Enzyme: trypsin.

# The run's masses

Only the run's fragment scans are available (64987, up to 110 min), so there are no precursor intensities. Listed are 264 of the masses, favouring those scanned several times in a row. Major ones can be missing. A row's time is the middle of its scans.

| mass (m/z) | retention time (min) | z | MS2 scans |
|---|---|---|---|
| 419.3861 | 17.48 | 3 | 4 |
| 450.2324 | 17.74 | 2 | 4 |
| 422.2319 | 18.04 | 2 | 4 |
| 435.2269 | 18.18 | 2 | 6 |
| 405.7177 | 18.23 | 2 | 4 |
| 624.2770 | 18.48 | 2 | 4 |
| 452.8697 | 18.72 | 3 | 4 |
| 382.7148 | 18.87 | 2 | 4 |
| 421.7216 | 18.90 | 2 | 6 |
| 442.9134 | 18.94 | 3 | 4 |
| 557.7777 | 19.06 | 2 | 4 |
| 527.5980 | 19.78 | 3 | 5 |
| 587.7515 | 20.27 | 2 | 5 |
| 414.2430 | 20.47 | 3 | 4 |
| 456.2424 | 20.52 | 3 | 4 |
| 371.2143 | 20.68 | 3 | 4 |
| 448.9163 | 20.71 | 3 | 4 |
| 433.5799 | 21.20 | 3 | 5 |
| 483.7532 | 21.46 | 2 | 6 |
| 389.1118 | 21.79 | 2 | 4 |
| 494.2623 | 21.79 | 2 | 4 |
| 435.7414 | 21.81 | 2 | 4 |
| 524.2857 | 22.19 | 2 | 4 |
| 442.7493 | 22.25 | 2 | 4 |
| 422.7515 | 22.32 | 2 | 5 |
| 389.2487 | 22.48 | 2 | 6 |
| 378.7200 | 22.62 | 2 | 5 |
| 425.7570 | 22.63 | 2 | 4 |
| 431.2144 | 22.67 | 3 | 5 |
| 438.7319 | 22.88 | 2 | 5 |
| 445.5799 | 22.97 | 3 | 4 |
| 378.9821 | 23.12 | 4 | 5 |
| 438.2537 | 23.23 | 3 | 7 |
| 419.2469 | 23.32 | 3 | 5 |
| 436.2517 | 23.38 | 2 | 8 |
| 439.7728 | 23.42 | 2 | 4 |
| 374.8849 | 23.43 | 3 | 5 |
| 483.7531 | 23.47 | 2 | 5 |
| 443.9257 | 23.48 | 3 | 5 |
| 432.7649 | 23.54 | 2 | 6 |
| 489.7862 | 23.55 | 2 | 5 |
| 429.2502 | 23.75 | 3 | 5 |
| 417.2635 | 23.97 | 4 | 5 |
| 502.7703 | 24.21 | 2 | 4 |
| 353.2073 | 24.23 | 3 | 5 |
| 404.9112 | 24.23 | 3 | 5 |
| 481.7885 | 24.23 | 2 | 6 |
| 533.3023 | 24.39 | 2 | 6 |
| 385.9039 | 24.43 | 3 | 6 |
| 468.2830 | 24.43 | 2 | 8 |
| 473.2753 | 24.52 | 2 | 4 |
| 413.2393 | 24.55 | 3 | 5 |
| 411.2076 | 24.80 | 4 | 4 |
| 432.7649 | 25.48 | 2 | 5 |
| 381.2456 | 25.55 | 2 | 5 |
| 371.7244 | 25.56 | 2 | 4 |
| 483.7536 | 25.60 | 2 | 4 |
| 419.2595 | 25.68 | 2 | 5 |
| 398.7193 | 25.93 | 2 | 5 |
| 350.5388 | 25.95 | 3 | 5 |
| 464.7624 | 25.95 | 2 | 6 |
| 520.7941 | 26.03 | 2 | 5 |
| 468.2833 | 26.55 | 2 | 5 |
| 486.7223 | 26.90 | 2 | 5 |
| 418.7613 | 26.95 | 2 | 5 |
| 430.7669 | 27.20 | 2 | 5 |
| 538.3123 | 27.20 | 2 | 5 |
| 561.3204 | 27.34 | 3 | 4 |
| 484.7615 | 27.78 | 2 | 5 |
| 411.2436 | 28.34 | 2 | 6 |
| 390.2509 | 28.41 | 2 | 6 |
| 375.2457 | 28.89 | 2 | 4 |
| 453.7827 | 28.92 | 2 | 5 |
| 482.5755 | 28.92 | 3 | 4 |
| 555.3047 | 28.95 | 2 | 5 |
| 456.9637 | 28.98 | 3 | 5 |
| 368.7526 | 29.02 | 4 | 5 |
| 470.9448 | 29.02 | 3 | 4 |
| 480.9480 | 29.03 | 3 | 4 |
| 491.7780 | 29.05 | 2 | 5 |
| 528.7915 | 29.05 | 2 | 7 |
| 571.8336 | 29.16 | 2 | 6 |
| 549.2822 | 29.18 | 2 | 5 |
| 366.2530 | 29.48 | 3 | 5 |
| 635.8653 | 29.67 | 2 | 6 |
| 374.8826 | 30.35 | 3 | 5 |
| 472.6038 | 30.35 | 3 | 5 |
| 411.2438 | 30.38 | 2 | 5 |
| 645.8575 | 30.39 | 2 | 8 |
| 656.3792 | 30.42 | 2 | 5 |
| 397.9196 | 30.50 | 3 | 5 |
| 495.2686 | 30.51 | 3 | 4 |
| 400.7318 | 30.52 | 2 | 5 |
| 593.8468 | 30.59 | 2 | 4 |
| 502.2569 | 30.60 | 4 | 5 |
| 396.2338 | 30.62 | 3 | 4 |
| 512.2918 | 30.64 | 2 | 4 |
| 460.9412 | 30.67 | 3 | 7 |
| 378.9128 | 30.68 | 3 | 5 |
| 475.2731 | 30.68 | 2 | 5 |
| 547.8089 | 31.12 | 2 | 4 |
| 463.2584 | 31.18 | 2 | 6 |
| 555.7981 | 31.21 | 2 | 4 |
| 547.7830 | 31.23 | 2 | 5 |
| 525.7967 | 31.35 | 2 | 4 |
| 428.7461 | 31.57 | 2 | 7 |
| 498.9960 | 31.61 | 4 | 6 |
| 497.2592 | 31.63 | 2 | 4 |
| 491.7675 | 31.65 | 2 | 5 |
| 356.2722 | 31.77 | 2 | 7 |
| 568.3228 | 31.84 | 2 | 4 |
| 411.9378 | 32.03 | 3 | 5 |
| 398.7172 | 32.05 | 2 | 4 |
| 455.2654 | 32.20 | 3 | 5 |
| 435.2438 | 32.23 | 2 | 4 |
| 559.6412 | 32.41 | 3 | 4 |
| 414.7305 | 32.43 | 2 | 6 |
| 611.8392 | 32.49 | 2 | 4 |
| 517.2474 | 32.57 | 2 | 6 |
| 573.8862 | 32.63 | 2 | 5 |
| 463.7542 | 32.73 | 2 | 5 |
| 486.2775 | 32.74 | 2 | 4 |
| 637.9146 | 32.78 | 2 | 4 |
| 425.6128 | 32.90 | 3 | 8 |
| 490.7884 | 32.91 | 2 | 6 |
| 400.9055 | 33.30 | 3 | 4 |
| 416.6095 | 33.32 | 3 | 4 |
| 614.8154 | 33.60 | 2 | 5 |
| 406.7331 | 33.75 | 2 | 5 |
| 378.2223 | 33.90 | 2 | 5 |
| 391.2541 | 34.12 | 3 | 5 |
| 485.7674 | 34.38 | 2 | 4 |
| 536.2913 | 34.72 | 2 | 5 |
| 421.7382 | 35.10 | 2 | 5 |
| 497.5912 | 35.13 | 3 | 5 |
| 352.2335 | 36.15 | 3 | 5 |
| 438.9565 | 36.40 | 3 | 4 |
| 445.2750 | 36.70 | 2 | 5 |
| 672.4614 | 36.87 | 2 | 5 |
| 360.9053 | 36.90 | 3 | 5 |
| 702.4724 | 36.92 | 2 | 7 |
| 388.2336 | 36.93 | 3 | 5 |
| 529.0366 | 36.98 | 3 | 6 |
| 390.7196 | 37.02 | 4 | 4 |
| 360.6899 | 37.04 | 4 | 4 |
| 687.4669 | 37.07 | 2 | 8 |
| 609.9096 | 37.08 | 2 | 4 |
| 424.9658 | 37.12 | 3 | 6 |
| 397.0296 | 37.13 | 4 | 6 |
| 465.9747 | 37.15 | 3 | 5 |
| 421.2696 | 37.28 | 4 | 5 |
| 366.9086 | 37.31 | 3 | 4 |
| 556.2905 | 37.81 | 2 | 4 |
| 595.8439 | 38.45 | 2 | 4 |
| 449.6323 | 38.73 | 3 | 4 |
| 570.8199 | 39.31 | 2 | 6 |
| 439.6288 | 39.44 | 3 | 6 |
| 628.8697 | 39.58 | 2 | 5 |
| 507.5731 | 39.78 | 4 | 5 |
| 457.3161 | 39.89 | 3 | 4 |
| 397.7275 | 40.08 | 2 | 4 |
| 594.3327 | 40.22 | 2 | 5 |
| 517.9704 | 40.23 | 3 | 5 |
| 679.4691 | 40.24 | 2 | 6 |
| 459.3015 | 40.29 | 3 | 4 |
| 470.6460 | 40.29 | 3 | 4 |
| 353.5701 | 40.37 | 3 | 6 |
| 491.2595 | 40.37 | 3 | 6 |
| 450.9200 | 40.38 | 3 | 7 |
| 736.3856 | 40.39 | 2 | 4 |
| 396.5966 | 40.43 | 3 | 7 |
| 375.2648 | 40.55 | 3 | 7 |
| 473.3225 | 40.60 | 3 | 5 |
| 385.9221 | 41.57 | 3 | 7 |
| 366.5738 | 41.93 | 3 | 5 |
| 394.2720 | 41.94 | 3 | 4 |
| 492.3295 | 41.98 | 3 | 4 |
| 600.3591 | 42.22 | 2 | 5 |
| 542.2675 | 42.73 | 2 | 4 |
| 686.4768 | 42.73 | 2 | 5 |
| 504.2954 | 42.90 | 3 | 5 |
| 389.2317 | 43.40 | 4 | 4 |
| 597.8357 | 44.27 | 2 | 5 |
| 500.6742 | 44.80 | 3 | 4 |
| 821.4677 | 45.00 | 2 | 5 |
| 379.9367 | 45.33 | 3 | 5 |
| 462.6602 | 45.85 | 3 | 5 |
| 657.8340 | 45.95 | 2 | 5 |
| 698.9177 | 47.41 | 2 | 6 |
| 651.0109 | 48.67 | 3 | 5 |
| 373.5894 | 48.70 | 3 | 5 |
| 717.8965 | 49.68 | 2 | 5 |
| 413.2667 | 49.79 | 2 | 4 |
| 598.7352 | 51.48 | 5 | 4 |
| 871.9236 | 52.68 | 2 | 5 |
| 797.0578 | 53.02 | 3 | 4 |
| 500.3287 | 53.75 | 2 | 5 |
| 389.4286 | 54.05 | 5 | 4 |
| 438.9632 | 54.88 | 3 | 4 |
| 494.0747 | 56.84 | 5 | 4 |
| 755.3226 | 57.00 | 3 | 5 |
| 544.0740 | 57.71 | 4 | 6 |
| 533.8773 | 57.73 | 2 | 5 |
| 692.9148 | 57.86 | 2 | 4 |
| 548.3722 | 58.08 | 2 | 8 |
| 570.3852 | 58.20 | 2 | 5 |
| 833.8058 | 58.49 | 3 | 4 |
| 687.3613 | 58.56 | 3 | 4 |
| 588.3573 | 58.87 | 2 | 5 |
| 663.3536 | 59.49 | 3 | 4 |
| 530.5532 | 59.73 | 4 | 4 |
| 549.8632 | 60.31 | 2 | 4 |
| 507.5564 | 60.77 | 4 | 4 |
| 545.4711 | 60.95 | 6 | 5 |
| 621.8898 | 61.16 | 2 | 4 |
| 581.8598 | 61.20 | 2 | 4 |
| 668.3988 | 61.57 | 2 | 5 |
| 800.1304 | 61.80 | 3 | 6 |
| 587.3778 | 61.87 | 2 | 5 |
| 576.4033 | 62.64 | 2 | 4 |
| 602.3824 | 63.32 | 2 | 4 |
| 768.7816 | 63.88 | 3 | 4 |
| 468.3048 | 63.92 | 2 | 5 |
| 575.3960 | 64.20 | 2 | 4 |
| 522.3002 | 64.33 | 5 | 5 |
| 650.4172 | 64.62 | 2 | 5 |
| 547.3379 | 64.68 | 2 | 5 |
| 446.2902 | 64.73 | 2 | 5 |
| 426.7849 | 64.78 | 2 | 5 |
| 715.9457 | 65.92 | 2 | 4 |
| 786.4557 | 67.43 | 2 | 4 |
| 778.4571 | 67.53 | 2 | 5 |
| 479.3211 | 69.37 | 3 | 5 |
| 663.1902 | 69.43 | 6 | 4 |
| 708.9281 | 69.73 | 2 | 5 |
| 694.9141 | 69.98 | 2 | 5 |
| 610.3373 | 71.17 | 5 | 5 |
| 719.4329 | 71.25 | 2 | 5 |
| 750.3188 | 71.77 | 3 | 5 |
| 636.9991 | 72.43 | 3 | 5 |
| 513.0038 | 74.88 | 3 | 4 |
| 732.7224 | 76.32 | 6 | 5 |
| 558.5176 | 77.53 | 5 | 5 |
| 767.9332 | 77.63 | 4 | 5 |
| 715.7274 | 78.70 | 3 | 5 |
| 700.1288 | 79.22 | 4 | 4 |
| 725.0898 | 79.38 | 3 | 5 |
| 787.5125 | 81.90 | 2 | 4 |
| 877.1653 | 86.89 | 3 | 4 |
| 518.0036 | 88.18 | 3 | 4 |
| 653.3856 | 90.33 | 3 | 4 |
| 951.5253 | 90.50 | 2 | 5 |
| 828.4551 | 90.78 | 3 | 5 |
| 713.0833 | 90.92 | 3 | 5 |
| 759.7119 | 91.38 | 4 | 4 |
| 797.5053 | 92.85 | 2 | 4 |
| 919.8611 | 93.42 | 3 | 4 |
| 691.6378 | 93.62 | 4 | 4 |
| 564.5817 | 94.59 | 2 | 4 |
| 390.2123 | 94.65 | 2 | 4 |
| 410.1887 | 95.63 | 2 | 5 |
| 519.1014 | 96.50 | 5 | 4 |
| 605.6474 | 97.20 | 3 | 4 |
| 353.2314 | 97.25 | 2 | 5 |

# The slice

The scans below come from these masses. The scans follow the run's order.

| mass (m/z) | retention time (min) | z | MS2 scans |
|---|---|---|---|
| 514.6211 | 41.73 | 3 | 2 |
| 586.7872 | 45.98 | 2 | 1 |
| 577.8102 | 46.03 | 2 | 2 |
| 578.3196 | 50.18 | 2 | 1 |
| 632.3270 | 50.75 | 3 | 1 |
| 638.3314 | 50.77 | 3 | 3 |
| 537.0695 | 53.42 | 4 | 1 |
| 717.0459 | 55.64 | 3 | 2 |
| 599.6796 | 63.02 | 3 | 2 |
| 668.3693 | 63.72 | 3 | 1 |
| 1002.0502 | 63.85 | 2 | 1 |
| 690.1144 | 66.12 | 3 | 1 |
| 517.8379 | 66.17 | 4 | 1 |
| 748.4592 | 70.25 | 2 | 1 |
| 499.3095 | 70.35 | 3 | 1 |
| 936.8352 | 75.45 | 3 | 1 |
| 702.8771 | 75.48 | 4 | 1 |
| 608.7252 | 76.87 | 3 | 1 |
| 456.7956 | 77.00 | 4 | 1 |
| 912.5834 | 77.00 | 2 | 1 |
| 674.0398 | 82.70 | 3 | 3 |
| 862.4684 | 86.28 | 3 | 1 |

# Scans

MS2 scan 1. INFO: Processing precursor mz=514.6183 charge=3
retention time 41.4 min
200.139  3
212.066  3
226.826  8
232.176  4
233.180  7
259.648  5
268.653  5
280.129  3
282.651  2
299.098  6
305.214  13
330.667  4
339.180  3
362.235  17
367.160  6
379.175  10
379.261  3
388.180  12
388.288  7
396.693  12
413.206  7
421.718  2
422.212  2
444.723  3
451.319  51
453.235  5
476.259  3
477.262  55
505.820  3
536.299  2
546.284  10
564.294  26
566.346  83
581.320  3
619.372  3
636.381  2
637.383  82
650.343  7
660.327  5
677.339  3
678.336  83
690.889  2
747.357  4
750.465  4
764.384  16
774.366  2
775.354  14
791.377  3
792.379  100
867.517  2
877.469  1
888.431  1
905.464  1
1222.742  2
Possible sequences:
1. (tmtpro)-GDSNNLADK(tmtpro), 99%
Fragment ions: 305.214 intact tag, 362.235 b1, 451.319 y1, 477.262 b2, 536.299 a3, 546.284 b3-H2O, 564.294 b3, 566.346 y2, 619.372 y3-H2O, 637.383 y3, 650.343 a4, 660.327 b4-H2O, 678.336 b4, 750.465 y4, 764.384 a5, 774.366 b5-H2O, 775.354 b5-NH3, 792.379 b5, 877.469 a6, 888.431 b6-NH3, 905.464 b6

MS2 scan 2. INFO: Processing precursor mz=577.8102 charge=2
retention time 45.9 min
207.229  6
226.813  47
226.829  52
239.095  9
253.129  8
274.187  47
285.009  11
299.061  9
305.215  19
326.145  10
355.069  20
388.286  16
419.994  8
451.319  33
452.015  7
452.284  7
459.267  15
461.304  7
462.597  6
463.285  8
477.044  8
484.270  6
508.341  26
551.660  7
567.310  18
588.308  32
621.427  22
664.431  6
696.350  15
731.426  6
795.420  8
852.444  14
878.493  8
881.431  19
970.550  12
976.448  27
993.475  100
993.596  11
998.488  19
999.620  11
Possible sequences:
1. (tmtpro)-FDENAVR, 45%
2. another sequence or form, 55%
Fragment ions: 274.187 y2, 305.215 intact tag, 452.284 b1, 459.267 y4, 567.310 b2, 588.308 y5, 696.350 b3, 881.431 b5

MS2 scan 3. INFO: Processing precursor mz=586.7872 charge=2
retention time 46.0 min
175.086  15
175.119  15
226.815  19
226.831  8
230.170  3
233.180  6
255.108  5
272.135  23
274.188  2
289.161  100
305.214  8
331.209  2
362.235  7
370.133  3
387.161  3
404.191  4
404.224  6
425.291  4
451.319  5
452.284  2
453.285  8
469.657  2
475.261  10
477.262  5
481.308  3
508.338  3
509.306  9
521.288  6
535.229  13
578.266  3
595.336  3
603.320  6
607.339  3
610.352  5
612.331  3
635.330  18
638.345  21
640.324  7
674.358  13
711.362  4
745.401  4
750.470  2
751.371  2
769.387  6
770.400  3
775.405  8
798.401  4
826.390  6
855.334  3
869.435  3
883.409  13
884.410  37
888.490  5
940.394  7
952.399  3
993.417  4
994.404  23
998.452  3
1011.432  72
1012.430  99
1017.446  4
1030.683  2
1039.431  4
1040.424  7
Possible sequences:
1. (tmtpro)-GFEMDNR, 99%
Fragment ions: 175.119 y1, 272.135 y2-NH3, 289.161 y2, 305.214 intact tag, 362.235 b1, 387.161 y3-NH3, 404.191 y3, 481.308 a2, 509.306 b2, 535.229 y4, 610.352 a3, 638.345 b3, 751.371 b4-H2O, 769.387 b4, 884.410 b5, 998.452 b6

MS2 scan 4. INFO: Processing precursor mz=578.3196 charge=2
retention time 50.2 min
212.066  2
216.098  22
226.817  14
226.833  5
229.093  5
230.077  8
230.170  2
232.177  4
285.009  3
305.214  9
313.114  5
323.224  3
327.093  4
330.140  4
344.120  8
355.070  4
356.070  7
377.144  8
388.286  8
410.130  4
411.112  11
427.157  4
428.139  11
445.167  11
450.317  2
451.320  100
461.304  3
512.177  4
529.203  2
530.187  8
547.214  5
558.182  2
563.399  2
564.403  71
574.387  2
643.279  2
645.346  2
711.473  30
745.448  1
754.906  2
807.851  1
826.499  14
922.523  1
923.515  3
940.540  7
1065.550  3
Possible sequences:
1. TNNDFLK(tmtpro), 98%
Fragment ions: 216.098 b2, 229.093 int. NN, 230.077 int. ND, 305.214 intact tag, 313.114 b3-NH3, 330.140 b3, 344.120 int. NND, 377.144 int. NDF, 427.157 b4-H2O, 428.139 b4-NH3, 445.167 b4, 451.320 y1, 564.403 y2, 711.473 y3, 826.499 y4, 922.523 y5-H2O, 923.515 y5-NH3, 940.540 y5

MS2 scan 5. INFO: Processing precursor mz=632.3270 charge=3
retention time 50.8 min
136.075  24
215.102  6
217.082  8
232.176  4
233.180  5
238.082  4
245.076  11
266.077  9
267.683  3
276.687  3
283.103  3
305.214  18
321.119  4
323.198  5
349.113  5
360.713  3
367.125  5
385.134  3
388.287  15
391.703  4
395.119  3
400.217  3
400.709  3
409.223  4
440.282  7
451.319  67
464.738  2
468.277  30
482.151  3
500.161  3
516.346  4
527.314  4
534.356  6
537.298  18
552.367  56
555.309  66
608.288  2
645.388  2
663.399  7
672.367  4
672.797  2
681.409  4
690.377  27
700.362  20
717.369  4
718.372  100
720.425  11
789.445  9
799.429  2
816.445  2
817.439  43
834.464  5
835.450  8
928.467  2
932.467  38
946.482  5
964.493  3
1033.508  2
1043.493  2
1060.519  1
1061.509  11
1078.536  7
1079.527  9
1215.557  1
Possible sequences:
1. (tmtpro)-YSYVDENGE(-h2o)TK(tmtpro), 70%
2. (tmtpro)-YSYVDENGET(-h2o)K(tmtpro), 20%
Same sequence; the site is what is uncertain.
Fragment ions, taking the likeliest candidate: 136.075 Imm-Y, 215.102 int. VD, 217.082 int. DE-CO, 245.076 int. DE, 267.683 y2-H2O^2, 276.687 y2^2, 283.103 int. NGE(-h2o), 305.214 intact tag, 323.198 y3-H2O^2, 360.713 y4^2, 409.223 y5-NH3^2, 440.282 a1, 451.319 y1, 468.277 b1, 527.314 a2, 534.356 y2-H2O, 537.298 b2-H2O, 552.367 y2, 555.309 b2, 645.388 y3-H2O, 663.399 y3, 690.377 a3, 700.362 b3-H2O, 718.372 b3, 720.425 y4, 789.445 a4, 799.429 b4-H2O, 816.445 y5-H2O, 817.439 b4, 834.464 y5, 932.467 b5, 946.482 y6-NH3, 1033.508 a6, 1043.493 b6-H2O, 1060.519 y7-H2O, 1061.509 b6, 1078.536 y7, 1215.557 b8-NH3

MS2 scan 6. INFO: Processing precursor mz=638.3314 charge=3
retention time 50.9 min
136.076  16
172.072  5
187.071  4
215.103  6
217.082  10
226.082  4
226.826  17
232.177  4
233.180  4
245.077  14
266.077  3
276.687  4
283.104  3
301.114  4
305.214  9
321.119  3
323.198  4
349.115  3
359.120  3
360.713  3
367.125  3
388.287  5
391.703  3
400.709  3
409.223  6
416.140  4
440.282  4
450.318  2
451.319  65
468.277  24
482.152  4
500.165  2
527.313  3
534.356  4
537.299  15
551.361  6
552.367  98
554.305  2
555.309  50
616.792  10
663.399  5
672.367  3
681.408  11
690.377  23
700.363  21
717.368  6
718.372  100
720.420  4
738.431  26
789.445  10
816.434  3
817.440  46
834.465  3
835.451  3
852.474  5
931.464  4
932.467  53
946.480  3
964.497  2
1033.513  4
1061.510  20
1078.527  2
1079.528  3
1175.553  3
Possible sequences:
1. (tmtpro)-YSYVDENGETK(tmtpro), 99%
Fragment ions: 136.076 Imm-Y, 172.072 int. NG, 187.071 int. GE, 215.103 int. VD, 217.082 int. DE-CO, 245.077 int. DE, 276.687 y2^2, 283.104 int. ENG-H2O, 301.114 int. ENG, 305.214 intact tag, 359.120 int. DEN, 360.713 y4-H2O^2, 416.140 int. DENG, 440.282 a1, 451.319 y1, 468.277 b1, 527.313 a2, 534.356 y2-H2O, 537.299 b2-H2O, 552.367 y2, 555.309 b2, 663.399 y3-H2O, 681.408 y3, 690.377 a3, 700.363 b3-H2O, 718.372 b3, 720.420 y4-H2O, 738.431 y4, 789.445 a4, 817.440 b4, 834.465 y5-H2O, 835.451 y5-NH3, 852.474 y5, 932.467 b5, 964.497 y6-NH3, 1033.513 a6, 1061.510 b6, 1078.527 y7-H2O, 1175.553 b7

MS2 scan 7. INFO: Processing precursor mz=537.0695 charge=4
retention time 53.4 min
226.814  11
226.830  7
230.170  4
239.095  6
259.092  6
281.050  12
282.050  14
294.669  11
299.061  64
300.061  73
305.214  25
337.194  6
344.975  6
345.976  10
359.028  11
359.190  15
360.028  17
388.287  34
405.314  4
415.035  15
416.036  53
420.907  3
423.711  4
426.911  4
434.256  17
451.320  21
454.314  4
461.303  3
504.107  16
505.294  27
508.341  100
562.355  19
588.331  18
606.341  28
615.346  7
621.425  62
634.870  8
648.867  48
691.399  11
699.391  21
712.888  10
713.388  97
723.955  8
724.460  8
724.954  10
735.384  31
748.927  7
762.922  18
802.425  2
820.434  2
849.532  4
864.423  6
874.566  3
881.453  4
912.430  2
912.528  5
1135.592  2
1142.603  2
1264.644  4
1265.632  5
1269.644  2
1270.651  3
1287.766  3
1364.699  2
Possible sequences:
1. (tmtpro)-EATEEK(tmtpro)EVIGK(tmtpro), 99%
Fragment ions: 259.092 int. EE, 305.214 intact tag, 434.256 b1, 451.320 y1, 505.294 b2, 508.341 y2, 562.355 int. EK(tmtpro), 588.331 b3-H2O, 606.341 b3, 621.425 y3, 648.867 b6^2, 713.388 b7^2, 735.384 b4, 762.922 b8^2, 820.434 int. EEK(tmtpro)E, 849.532 y5, 864.423 b5

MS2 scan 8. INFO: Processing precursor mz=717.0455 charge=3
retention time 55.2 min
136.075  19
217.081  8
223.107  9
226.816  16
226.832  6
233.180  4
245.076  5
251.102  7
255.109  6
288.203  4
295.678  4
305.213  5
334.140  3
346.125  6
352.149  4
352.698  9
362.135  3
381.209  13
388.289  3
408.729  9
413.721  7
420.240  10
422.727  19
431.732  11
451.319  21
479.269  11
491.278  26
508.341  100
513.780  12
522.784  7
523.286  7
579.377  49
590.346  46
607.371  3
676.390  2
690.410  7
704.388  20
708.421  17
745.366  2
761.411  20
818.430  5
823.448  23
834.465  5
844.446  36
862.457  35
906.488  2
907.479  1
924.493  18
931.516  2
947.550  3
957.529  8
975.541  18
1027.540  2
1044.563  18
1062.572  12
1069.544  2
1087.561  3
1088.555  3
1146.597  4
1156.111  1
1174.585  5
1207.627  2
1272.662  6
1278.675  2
Possible sequences:
1. (tmtpro)-DAVNGTISYTN(deam)EAGK(tmtpro), 99%
Fragment ions: 136.075 Imm-Y, 217.081 int. TN(deam), 223.107 int. SY-CO, 245.076 int. N(deam)E, 251.102 int. SY, 305.213 intact tag, 334.140 int. SYT-H2O, 346.125 int. TN(deam)E, 352.149 int. SYT, 420.240 b1, 451.319 y1, 491.278 b2, 508.341 y2, 579.377 y3, 590.346 b3, 676.390 a4, 690.410 y4-H2O, 704.388 b4, 708.421 y4, 761.411 b5, 823.448 y5, 834.465 a6, 844.446 b6-H2O, 862.457 b6, 906.488 y6-H2O, 924.493 y6, 947.550 a7, 957.529 b7-H2O, 975.541 b7, 1044.563 b8-H2O, 1062.572 b8, 1069.544 y7-H2O, 1087.561 y7, 1088.555 y7 M+1, 1174.585 y8, 1207.627 b9-H2O

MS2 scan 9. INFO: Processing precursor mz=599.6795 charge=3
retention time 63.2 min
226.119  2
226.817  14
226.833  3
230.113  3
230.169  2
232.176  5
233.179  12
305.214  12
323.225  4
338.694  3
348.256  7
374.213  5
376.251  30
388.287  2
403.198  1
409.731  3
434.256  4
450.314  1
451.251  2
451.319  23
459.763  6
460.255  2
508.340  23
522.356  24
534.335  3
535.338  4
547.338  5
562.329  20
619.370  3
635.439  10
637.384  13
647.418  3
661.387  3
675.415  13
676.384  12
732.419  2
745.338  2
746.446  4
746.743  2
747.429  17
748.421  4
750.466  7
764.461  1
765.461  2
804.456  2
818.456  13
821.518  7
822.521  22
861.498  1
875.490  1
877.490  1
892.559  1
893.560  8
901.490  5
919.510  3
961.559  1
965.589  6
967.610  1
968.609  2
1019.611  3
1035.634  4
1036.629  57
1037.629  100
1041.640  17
Possible sequences:
1. (tmtpro)-Q(deam)LEAATQLEGK(tmtpro), 99%
Fragment ions: 305.214 intact tag, 434.256 b1, 451.319 y1, 508.340 y2, 547.338 b2, 619.370 y3-H2O, 637.384 y3, 676.384 b3, 750.466 y4, 818.456 b5, 861.498 y5-NH3, 901.490 b6-H2O, 919.510 b6, 961.559 y6-H2O

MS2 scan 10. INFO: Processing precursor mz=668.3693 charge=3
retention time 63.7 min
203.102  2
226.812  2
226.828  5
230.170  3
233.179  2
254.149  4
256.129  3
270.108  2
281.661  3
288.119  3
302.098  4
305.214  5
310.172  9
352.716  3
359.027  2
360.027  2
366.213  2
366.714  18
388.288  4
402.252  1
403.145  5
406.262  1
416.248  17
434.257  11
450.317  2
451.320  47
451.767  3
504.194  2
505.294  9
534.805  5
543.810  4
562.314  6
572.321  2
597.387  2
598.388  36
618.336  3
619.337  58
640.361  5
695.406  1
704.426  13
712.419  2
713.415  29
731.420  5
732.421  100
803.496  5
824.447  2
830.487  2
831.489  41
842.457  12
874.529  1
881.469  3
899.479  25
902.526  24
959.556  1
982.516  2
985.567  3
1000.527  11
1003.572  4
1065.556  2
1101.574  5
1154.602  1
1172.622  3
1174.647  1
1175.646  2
Possible sequences:
1. (tmtpro)-EQGLVATTGEDFK(tmtpro), 99%
Fragment ions: 203.102 int. TT, 270.108 int. TGE-H2O, 288.119 int. TGE, 302.098 int. GED, 305.214 intact tag, 403.145 int. TGED, 406.262 a1, 434.257 b1, 451.320 y1, 562.314 b2, 598.388 y2, 619.337 b3, 695.406 y3-H2O, 704.426 a4, 713.415 y3, 732.421 b4, 803.496 a5, 824.447 y4-H2O, 831.489 b5, 842.457 y4, 874.529 a6, 881.469 y5-H2O, 899.479 y5, 902.526 b6, 982.516 y6-H2O, 985.567 b7-H2O, 1000.527 y6, 1003.572 b7, 1101.574 y7, 1154.602 y8-H2O, 1172.622 y8

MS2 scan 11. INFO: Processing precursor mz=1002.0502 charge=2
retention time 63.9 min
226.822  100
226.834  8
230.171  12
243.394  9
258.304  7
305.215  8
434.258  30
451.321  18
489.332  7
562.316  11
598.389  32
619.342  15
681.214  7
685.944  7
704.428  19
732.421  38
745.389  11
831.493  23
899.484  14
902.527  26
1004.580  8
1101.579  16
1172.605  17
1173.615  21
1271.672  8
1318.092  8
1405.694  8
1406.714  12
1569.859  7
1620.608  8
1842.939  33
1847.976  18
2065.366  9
Same neutral mass as scan 10, in a different charge state and at about the same time. The peaks in common include scan 10's b4, b5, b6, y1, y2, y5, y7 and y8.
Possible sequences:
1. (tmtpro)-EQGLVATTGEDFK(tmtpro), 99%
Fragment ions: 305.215 intact tag, 434.258 b1, 451.321 y1, 562.316 b2, 598.389 y2, 619.342 b3, 704.428 a4, 732.421 b4, 831.493 b5, 899.484 y5, 902.527 b6, 1101.579 y7, 1172.605 y8, 1173.615 y8 M+1, 1271.672 y9, 1405.694 b11, 1569.859 y12

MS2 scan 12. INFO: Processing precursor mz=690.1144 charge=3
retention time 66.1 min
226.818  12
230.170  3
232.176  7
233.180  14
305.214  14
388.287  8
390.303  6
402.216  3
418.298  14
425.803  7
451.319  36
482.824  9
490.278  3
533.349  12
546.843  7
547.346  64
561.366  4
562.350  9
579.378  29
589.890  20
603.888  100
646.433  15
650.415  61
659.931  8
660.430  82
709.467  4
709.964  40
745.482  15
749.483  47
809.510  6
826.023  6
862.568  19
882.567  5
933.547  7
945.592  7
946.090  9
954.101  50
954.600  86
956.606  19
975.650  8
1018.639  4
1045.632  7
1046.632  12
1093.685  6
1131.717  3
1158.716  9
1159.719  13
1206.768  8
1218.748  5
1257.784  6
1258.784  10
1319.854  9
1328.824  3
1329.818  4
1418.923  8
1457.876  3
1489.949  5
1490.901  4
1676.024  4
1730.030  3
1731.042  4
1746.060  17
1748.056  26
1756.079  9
Possible sequences:
1. (tmtpro)-LK(tmtpro)NELIVAQK(tmtpro), 99%
Fragment ions: 305.214 intact tag, 390.303 a1, 418.298 b1, 425.803 b2^2, 451.319 y1, 482.824 b3^2, 547.346 b4^2, 561.366 y2-H2O, 562.350 y2-NH3, 579.378 y2, 603.888 b5^2, 650.415 y3, 660.430 b6^2, 709.964 b7^2, 745.482 b8^2, 749.483 y4, 809.510 b9^2, 826.023 y9^2, 862.568 y5, 975.650 y6, 1093.685 b4, 1206.768 b5, 1319.854 b6, 1418.923 b7, 1489.949 b8

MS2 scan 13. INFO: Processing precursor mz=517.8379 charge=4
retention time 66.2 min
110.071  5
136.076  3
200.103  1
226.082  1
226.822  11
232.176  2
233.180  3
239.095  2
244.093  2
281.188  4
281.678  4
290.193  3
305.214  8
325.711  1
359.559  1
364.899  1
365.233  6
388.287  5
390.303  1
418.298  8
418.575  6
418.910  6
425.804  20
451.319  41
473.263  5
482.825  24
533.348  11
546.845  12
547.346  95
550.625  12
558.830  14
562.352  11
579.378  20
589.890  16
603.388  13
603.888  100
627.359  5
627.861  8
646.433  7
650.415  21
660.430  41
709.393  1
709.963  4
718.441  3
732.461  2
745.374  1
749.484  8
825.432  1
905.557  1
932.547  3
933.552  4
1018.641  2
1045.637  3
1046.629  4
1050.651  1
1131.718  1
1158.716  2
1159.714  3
The same neutral mass as scan 12, in a different charge state and at about the same time. Recurring here: that scan's b4^2, b5^2, b6^2, b7^2, y1, y2, y3 and y4.
Possible sequences:
1. (tmtpro)-LK(tmtpro)NELIVAQK(tmtpro), 99%
Fragment ions: 200.103 int. AQ, 226.082 int. NE-H2O, 244.093 int. NE, 281.678 y2-NH3^2, 290.193 y2^2, 305.214 intact tag, 325.711 y3^2, 390.303 a1, 418.298 b1, 425.804 b2^2, 451.319 y1, 482.825 b3^2, 547.346 b4^2, 562.352 y2-NH3, 579.378 y2, 603.888 b5^2, 650.415 y3, 660.430 b6^2, 709.963 b7^2, 732.461 y4-NH3, 749.484 y4

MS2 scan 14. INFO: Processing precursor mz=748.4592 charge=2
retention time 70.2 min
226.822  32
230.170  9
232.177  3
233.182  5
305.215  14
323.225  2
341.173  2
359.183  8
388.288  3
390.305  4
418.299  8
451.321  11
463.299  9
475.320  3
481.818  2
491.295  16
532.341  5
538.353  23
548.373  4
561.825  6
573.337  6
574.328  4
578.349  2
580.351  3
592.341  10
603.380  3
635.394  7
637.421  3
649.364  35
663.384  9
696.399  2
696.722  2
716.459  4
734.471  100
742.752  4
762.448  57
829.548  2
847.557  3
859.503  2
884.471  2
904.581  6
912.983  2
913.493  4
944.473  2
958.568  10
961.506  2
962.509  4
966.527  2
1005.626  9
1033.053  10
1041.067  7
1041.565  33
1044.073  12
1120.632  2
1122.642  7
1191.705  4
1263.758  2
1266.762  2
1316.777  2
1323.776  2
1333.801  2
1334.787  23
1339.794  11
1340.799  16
Possible sequences:
1. (tmtpro)-WTGIPVSK(tmtpro), 99%
Fragment ions: 305.215 intact tag, 451.321 y1, 463.299 a1, 491.295 b1, 538.353 y2, 574.328 b2-H2O, 592.341 b2, 637.421 y3, 649.364 b3, 716.459 y4-H2O, 734.471 y4, 762.448 b4, 829.548 y5-H2O, 847.557 y5, 859.503 b5, 904.581 y6, 958.568 b6, 1005.626 y7

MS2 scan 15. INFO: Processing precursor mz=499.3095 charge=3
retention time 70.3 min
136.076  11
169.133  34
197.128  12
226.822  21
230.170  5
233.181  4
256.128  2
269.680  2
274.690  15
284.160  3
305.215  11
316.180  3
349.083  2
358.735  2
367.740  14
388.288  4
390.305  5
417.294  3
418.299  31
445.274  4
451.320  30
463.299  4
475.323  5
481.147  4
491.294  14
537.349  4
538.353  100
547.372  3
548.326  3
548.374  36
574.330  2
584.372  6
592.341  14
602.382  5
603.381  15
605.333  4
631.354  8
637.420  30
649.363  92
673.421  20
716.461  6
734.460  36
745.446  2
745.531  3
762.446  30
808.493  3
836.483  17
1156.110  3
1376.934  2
Same neutral mass as scan 14, in a different charge state and at about the same time. Recurring here: that scan's b1, b2, b3, b4, y1, y2 and y3.
Possible sequences:
1. (tmtpro)-WTGIPVSK(tmtpro), 99%
Fragment ions: 169.133 int. PV-CO, 197.128 int. PV, 269.680 y2^2, 284.160 int. PVS, 305.215 intact tag, 358.735 y4-H2O^2, 367.740 y4^2, 451.320 y1, 463.299 a1, 491.294 b1, 538.353 y2, 574.330 b2-H2O, 592.341 b2, 631.354 b3-H2O, 637.420 y3, 649.363 b3, 716.461 y4-H2O, 762.446 b4

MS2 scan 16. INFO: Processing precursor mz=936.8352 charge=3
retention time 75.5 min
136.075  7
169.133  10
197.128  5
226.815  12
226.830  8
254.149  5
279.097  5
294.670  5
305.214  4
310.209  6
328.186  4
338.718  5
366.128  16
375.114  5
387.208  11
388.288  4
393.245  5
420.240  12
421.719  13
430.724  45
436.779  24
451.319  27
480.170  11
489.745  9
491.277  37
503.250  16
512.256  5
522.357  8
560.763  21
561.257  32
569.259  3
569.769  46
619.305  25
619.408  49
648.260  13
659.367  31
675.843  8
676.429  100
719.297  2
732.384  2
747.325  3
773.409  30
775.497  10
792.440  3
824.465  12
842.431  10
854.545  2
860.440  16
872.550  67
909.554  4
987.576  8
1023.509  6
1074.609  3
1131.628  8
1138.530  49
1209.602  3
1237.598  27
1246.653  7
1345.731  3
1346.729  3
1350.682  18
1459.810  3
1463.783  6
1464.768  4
Possible sequences:
1. (tmtpro)-DAPANSYDVIIVDGSDPVGPAK(tmtpro), 95%
Fragment ions: 136.075 Imm-Y, 169.133 int. PV-CO, 197.128 int. PV, 254.149 int. PVG, 279.097 int. YD, 305.214 intact tag, 310.209 y3^2, 328.186 int. DVI, 338.718 y4^2, 366.128 int. SYD, 375.114 int. DGSD, 420.240 b1, 436.779 y6^2, 451.319 y1, 480.170 int. NSYD, 491.277 b2, 522.357 y2, 619.408 y3, 648.260 int. PANSYD, 659.367 b4, 676.429 y4, 773.409 b5, 775.497 y5, 842.431 b6-H2O, 860.440 b6, 872.550 y6, 987.576 y7, 1023.509 b7, 1074.609 y8, 1131.628 y9, 1138.530 b8, 1209.602 a9, 1237.598 b9, 1246.653 y10, 1345.731 y11, 1346.729 y11 M+1, 1350.682 b10

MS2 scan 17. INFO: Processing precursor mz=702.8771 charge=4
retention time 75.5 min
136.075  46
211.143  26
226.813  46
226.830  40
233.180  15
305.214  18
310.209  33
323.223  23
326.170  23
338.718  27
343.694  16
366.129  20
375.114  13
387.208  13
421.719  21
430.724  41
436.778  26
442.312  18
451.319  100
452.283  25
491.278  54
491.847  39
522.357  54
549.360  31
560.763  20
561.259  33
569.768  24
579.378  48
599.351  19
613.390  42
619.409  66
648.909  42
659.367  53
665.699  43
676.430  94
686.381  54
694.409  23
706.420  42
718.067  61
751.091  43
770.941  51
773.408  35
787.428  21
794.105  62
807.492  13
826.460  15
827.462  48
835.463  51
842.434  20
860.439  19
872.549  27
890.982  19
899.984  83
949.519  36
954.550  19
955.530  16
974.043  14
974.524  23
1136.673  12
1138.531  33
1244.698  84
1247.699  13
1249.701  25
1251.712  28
The same neutral mass as scan 16, at another charge and at about the same time. Shared peaks include that scan's y1, y2, y3, y3^2, y4, y4^2, y6 and y6^2.
Possible sequences:
1. (tmtpro)-DAPANSYDVIIVDGSDPVGPAK(tmtpro), 50%
2. (tmtpro)-DAAPNSYDVIIVDGSDPVGPAK(tmtpro), 35%
More than one sequence is compatible with the scan.
Fragment ions, taking the likeliest candidate: 136.075 Imm-Y, 305.214 intact tag, 310.209 y3^2, 338.718 y4^2, 366.129 int. SYD, 375.114 int. DGSD, 436.778 y6^2, 451.319 y1, 491.278 b2, 522.357 y2, 619.409 y3, 659.367 b4, 676.430 y4, 773.408 b5, 842.434 b6-H2O, 860.439 b6, 872.549 y6, 1138.531 b8

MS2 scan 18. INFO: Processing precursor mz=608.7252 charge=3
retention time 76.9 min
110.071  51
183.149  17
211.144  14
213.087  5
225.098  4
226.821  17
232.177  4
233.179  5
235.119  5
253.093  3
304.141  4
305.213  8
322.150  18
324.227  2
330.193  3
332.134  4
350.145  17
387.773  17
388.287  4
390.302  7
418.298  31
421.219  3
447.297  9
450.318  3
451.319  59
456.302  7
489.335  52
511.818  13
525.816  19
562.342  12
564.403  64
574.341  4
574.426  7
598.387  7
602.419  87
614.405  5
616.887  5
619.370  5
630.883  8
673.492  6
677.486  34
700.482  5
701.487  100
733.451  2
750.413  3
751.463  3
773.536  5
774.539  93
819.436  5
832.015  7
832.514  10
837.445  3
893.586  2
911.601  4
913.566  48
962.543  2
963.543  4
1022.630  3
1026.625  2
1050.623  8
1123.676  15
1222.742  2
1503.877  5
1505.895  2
Possible sequences:
1. (tmtpro)-LAIVPDHPLLK(tmtpro), 99%
Fragment ions: 110.071 Imm-H, 183.149 int. PL-CO, 211.144 int. PL, 213.087 int. PD, 225.098 int. DH-CO, 235.119 int. HP, 253.093 int. DH, 305.213 intact tag, 324.227 int. PLL, 350.145 int. PDH, 387.773 y4^2, 390.302 a1, 418.298 b1, 451.319 y1, 456.302 y5^2, 489.335 b2, 525.816 b7^2, 562.342 y7^2, 564.403 y2, 574.341 b8^2, 574.426 a3, 602.419 b3, 630.883 b9^2, 673.492 a4, 677.486 y3, 701.487 b4, 774.539 y4, 911.601 y5, 913.566 b6, 1022.630 a7, 1026.625 y6, 1050.623 b7, 1123.676 y7, 1222.742 y8

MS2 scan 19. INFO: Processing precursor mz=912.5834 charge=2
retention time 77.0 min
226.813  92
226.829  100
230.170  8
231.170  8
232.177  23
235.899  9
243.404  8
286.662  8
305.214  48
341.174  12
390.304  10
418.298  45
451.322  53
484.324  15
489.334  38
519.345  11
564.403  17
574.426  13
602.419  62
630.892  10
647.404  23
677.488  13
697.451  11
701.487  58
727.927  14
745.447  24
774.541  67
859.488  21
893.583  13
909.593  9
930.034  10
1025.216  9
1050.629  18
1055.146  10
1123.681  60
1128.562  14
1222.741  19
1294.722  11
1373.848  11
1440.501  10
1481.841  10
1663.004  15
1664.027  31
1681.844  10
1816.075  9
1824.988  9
The same neutral mass as scan 18, at another charge and at about the same time. Shared peaks include that scan's b7, b9^2, y1, y2, y3, y4, y7 and y8.
Possible sequences:
1. (tmtpro)-LAIVPDHPLLK(tmtpro), 99%
Fragment ions: 305.214 intact tag, 390.304 a1, 418.298 b1, 451.322 y1, 489.334 b2, 564.403 y2, 574.426 a3, 602.419 b3, 630.892 b9^2, 677.488 y3, 701.487 b4, 774.541 y4, 1050.629 b7, 1123.681 y7, 1222.741 y8, 1373.848 b10

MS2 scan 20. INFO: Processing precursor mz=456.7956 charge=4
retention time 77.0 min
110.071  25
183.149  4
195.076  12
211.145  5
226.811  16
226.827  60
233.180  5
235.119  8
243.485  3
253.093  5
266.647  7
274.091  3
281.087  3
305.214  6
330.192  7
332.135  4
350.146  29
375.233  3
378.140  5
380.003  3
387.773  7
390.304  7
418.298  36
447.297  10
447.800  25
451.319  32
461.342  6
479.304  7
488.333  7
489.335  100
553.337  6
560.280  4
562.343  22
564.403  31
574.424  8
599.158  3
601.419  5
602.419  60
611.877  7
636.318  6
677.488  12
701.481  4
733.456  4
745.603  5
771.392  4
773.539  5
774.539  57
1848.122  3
The same neutral mass as scan 18, at another charge and at about the same time. Recurring here: that scan's b3, b4, y1, y2, y3, y4, y4^2 and y7^2.
Possible sequences:
1. (tmtpro)-LAIVPDHPLLK(tmtpro), 99%
Fragment ions: 110.071 Imm-H, 183.149 int. PL-CO, 211.145 int. PL, 235.119 int. HP, 253.093 int. DH, 305.214 intact tag, 350.146 int. PDH, 375.233 y7^3, 387.773 y4^2, 390.304 a1, 418.298 b1, 451.319 y1, 461.342 a2, 489.335 b2, 553.337 y7-H2O^2, 560.280 int. PDHPL, 562.343 y7^2, 564.403 y2, 574.424 a3, 602.419 b3, 611.877 y8^2, 677.488 y3, 701.481 b4, 774.539 y4

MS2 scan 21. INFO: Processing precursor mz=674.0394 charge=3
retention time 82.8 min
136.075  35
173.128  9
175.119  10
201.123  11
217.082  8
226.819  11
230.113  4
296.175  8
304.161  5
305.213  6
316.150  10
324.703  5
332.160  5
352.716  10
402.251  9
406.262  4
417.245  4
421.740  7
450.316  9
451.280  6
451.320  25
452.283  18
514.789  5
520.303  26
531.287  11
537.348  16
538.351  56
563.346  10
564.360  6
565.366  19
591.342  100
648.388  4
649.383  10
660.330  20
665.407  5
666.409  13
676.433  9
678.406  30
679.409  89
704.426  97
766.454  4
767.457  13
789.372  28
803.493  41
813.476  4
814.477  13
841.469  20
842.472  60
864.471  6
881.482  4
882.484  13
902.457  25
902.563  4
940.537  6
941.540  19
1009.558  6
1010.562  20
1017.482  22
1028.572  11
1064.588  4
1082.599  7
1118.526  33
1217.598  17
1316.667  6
Possible sequences:
1. (tmtpro)-TNALVVTDIEENLER, 90%
Fragment ions: 173.128 int. VT-CO, 175.119 y1, 201.123 int. VT, 217.082 int. TD, 304.161 y2, 305.213 intact tag, 316.150 int. VTD, 406.262 b1, 417.245 y3, 520.303 b2, 531.287 y4, 563.346 a3, 591.342 b3, 660.330 y5, 676.433 a4, 704.426 b4, 789.372 y6, 803.493 b5, 902.457 y7, 902.563 b6, 1017.482 y8, 1118.526 y9, 1217.598 y10, 1316.667 y11

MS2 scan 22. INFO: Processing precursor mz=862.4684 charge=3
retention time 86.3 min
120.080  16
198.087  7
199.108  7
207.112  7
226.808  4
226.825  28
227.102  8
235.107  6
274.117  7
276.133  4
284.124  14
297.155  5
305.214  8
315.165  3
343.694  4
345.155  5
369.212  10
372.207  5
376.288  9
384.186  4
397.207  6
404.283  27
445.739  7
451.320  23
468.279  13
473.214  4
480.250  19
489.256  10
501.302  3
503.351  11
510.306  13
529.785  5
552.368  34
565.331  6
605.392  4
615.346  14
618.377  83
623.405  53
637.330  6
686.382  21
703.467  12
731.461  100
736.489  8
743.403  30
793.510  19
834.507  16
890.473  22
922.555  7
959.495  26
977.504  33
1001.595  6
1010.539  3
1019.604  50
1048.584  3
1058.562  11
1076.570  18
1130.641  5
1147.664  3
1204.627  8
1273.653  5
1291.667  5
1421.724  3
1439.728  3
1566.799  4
Possible sequences:
1. (tmtpro)-YFAGFSVQSFQPEGIATK(tmtpro), 99%
Fragment ions: 120.080 Imm-F, 199.108 int. PE-CO, 207.112 int. FS-CO, 227.102 int. PE, 235.107 int. FS, 276.133 int. FQ, 284.124 int. PEG, 297.155 int. SVQ-H2O, 305.214 intact tag, 315.165 int. SVQ, 397.207 int. PEGI, 451.320 y1, 468.279 b1, 501.302 y7-H2O^2, 510.306 y7^2, 552.368 y2, 565.331 y8-H2O^2, 605.392 y3-H2O, 615.346 b2, 623.405 y3, 686.382 b3, 736.489 y4, 743.403 b4, 793.510 y5, 890.473 b5, 922.555 y6, 959.495 b6-H2O, 977.504 b6, 1001.595 y7-H2O, 1019.604 y7, 1048.584 a7, 1058.562 b7-H2O, 1076.570 b7, 1130.641 y8-NH3, 1147.664 y8, 1204.627 b8, 1273.653 b9-H2O, 1291.667 b9, 1566.799 b11

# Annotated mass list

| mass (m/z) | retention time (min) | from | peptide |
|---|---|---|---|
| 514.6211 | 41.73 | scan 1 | (tmtpro)-GDSNNLADK(tmtpro) |
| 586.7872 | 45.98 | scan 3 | (tmtpro)-GFEMDNR |
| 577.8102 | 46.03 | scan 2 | (tmtpro)-FDENAVR (only a guess) |
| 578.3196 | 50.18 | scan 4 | TNNDFLK(tmtpro) |
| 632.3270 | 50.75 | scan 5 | (tmtpro)-YSYVDENGE(-h2o)TK(tmtpro) (site uncertain) |
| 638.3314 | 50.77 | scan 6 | (tmtpro)-YSYVDENGETK(tmtpro) |
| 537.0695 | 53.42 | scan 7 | (tmtpro)-EATEEK(tmtpro)EVIGK(tmtpro) |
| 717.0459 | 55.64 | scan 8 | (tmtpro)-DAVNGTISYTN(deam)EAGK(tmtpro) |
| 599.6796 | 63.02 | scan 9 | (tmtpro)-Q(deam)LEAATQLEGK(tmtpro) |
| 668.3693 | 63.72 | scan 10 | (tmtpro)-EQGLVATTGEDFK(tmtpro) |
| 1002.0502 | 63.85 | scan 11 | (tmtpro)-EQGLVATTGEDFK(tmtpro) |
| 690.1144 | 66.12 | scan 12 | (tmtpro)-LK(tmtpro)NELIVAQK(tmtpro) |
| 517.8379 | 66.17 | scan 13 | (tmtpro)-LK(tmtpro)NELIVAQK(tmtpro) |
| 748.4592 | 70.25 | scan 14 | (tmtpro)-WTGIPVSK(tmtpro) |
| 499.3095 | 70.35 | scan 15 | (tmtpro)-WTGIPVSK(tmtpro) |
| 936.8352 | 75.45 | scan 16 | (tmtpro)-DAPANSYDVIIVDGSDPVGPAK(tmtpro) |
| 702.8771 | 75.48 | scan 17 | (tmtpro)-DAPANSYDVIIVDGSDPVGPAK(tmtpro) (uncertain) |
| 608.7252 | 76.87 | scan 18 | (tmtpro)-LAIVPDHPLLK(tmtpro) |
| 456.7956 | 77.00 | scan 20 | (tmtpro)-LAIVPDHPLLK(tmtpro) |
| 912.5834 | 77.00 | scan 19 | (tmtpro)-LAIVPDHPLLK(tmtpro) |
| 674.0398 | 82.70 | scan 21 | (tmtpro)-TNALVVTDIEENLER |
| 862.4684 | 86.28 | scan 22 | (tmtpro)-YFAGFSVQSFQPEGIATK(tmtpro) |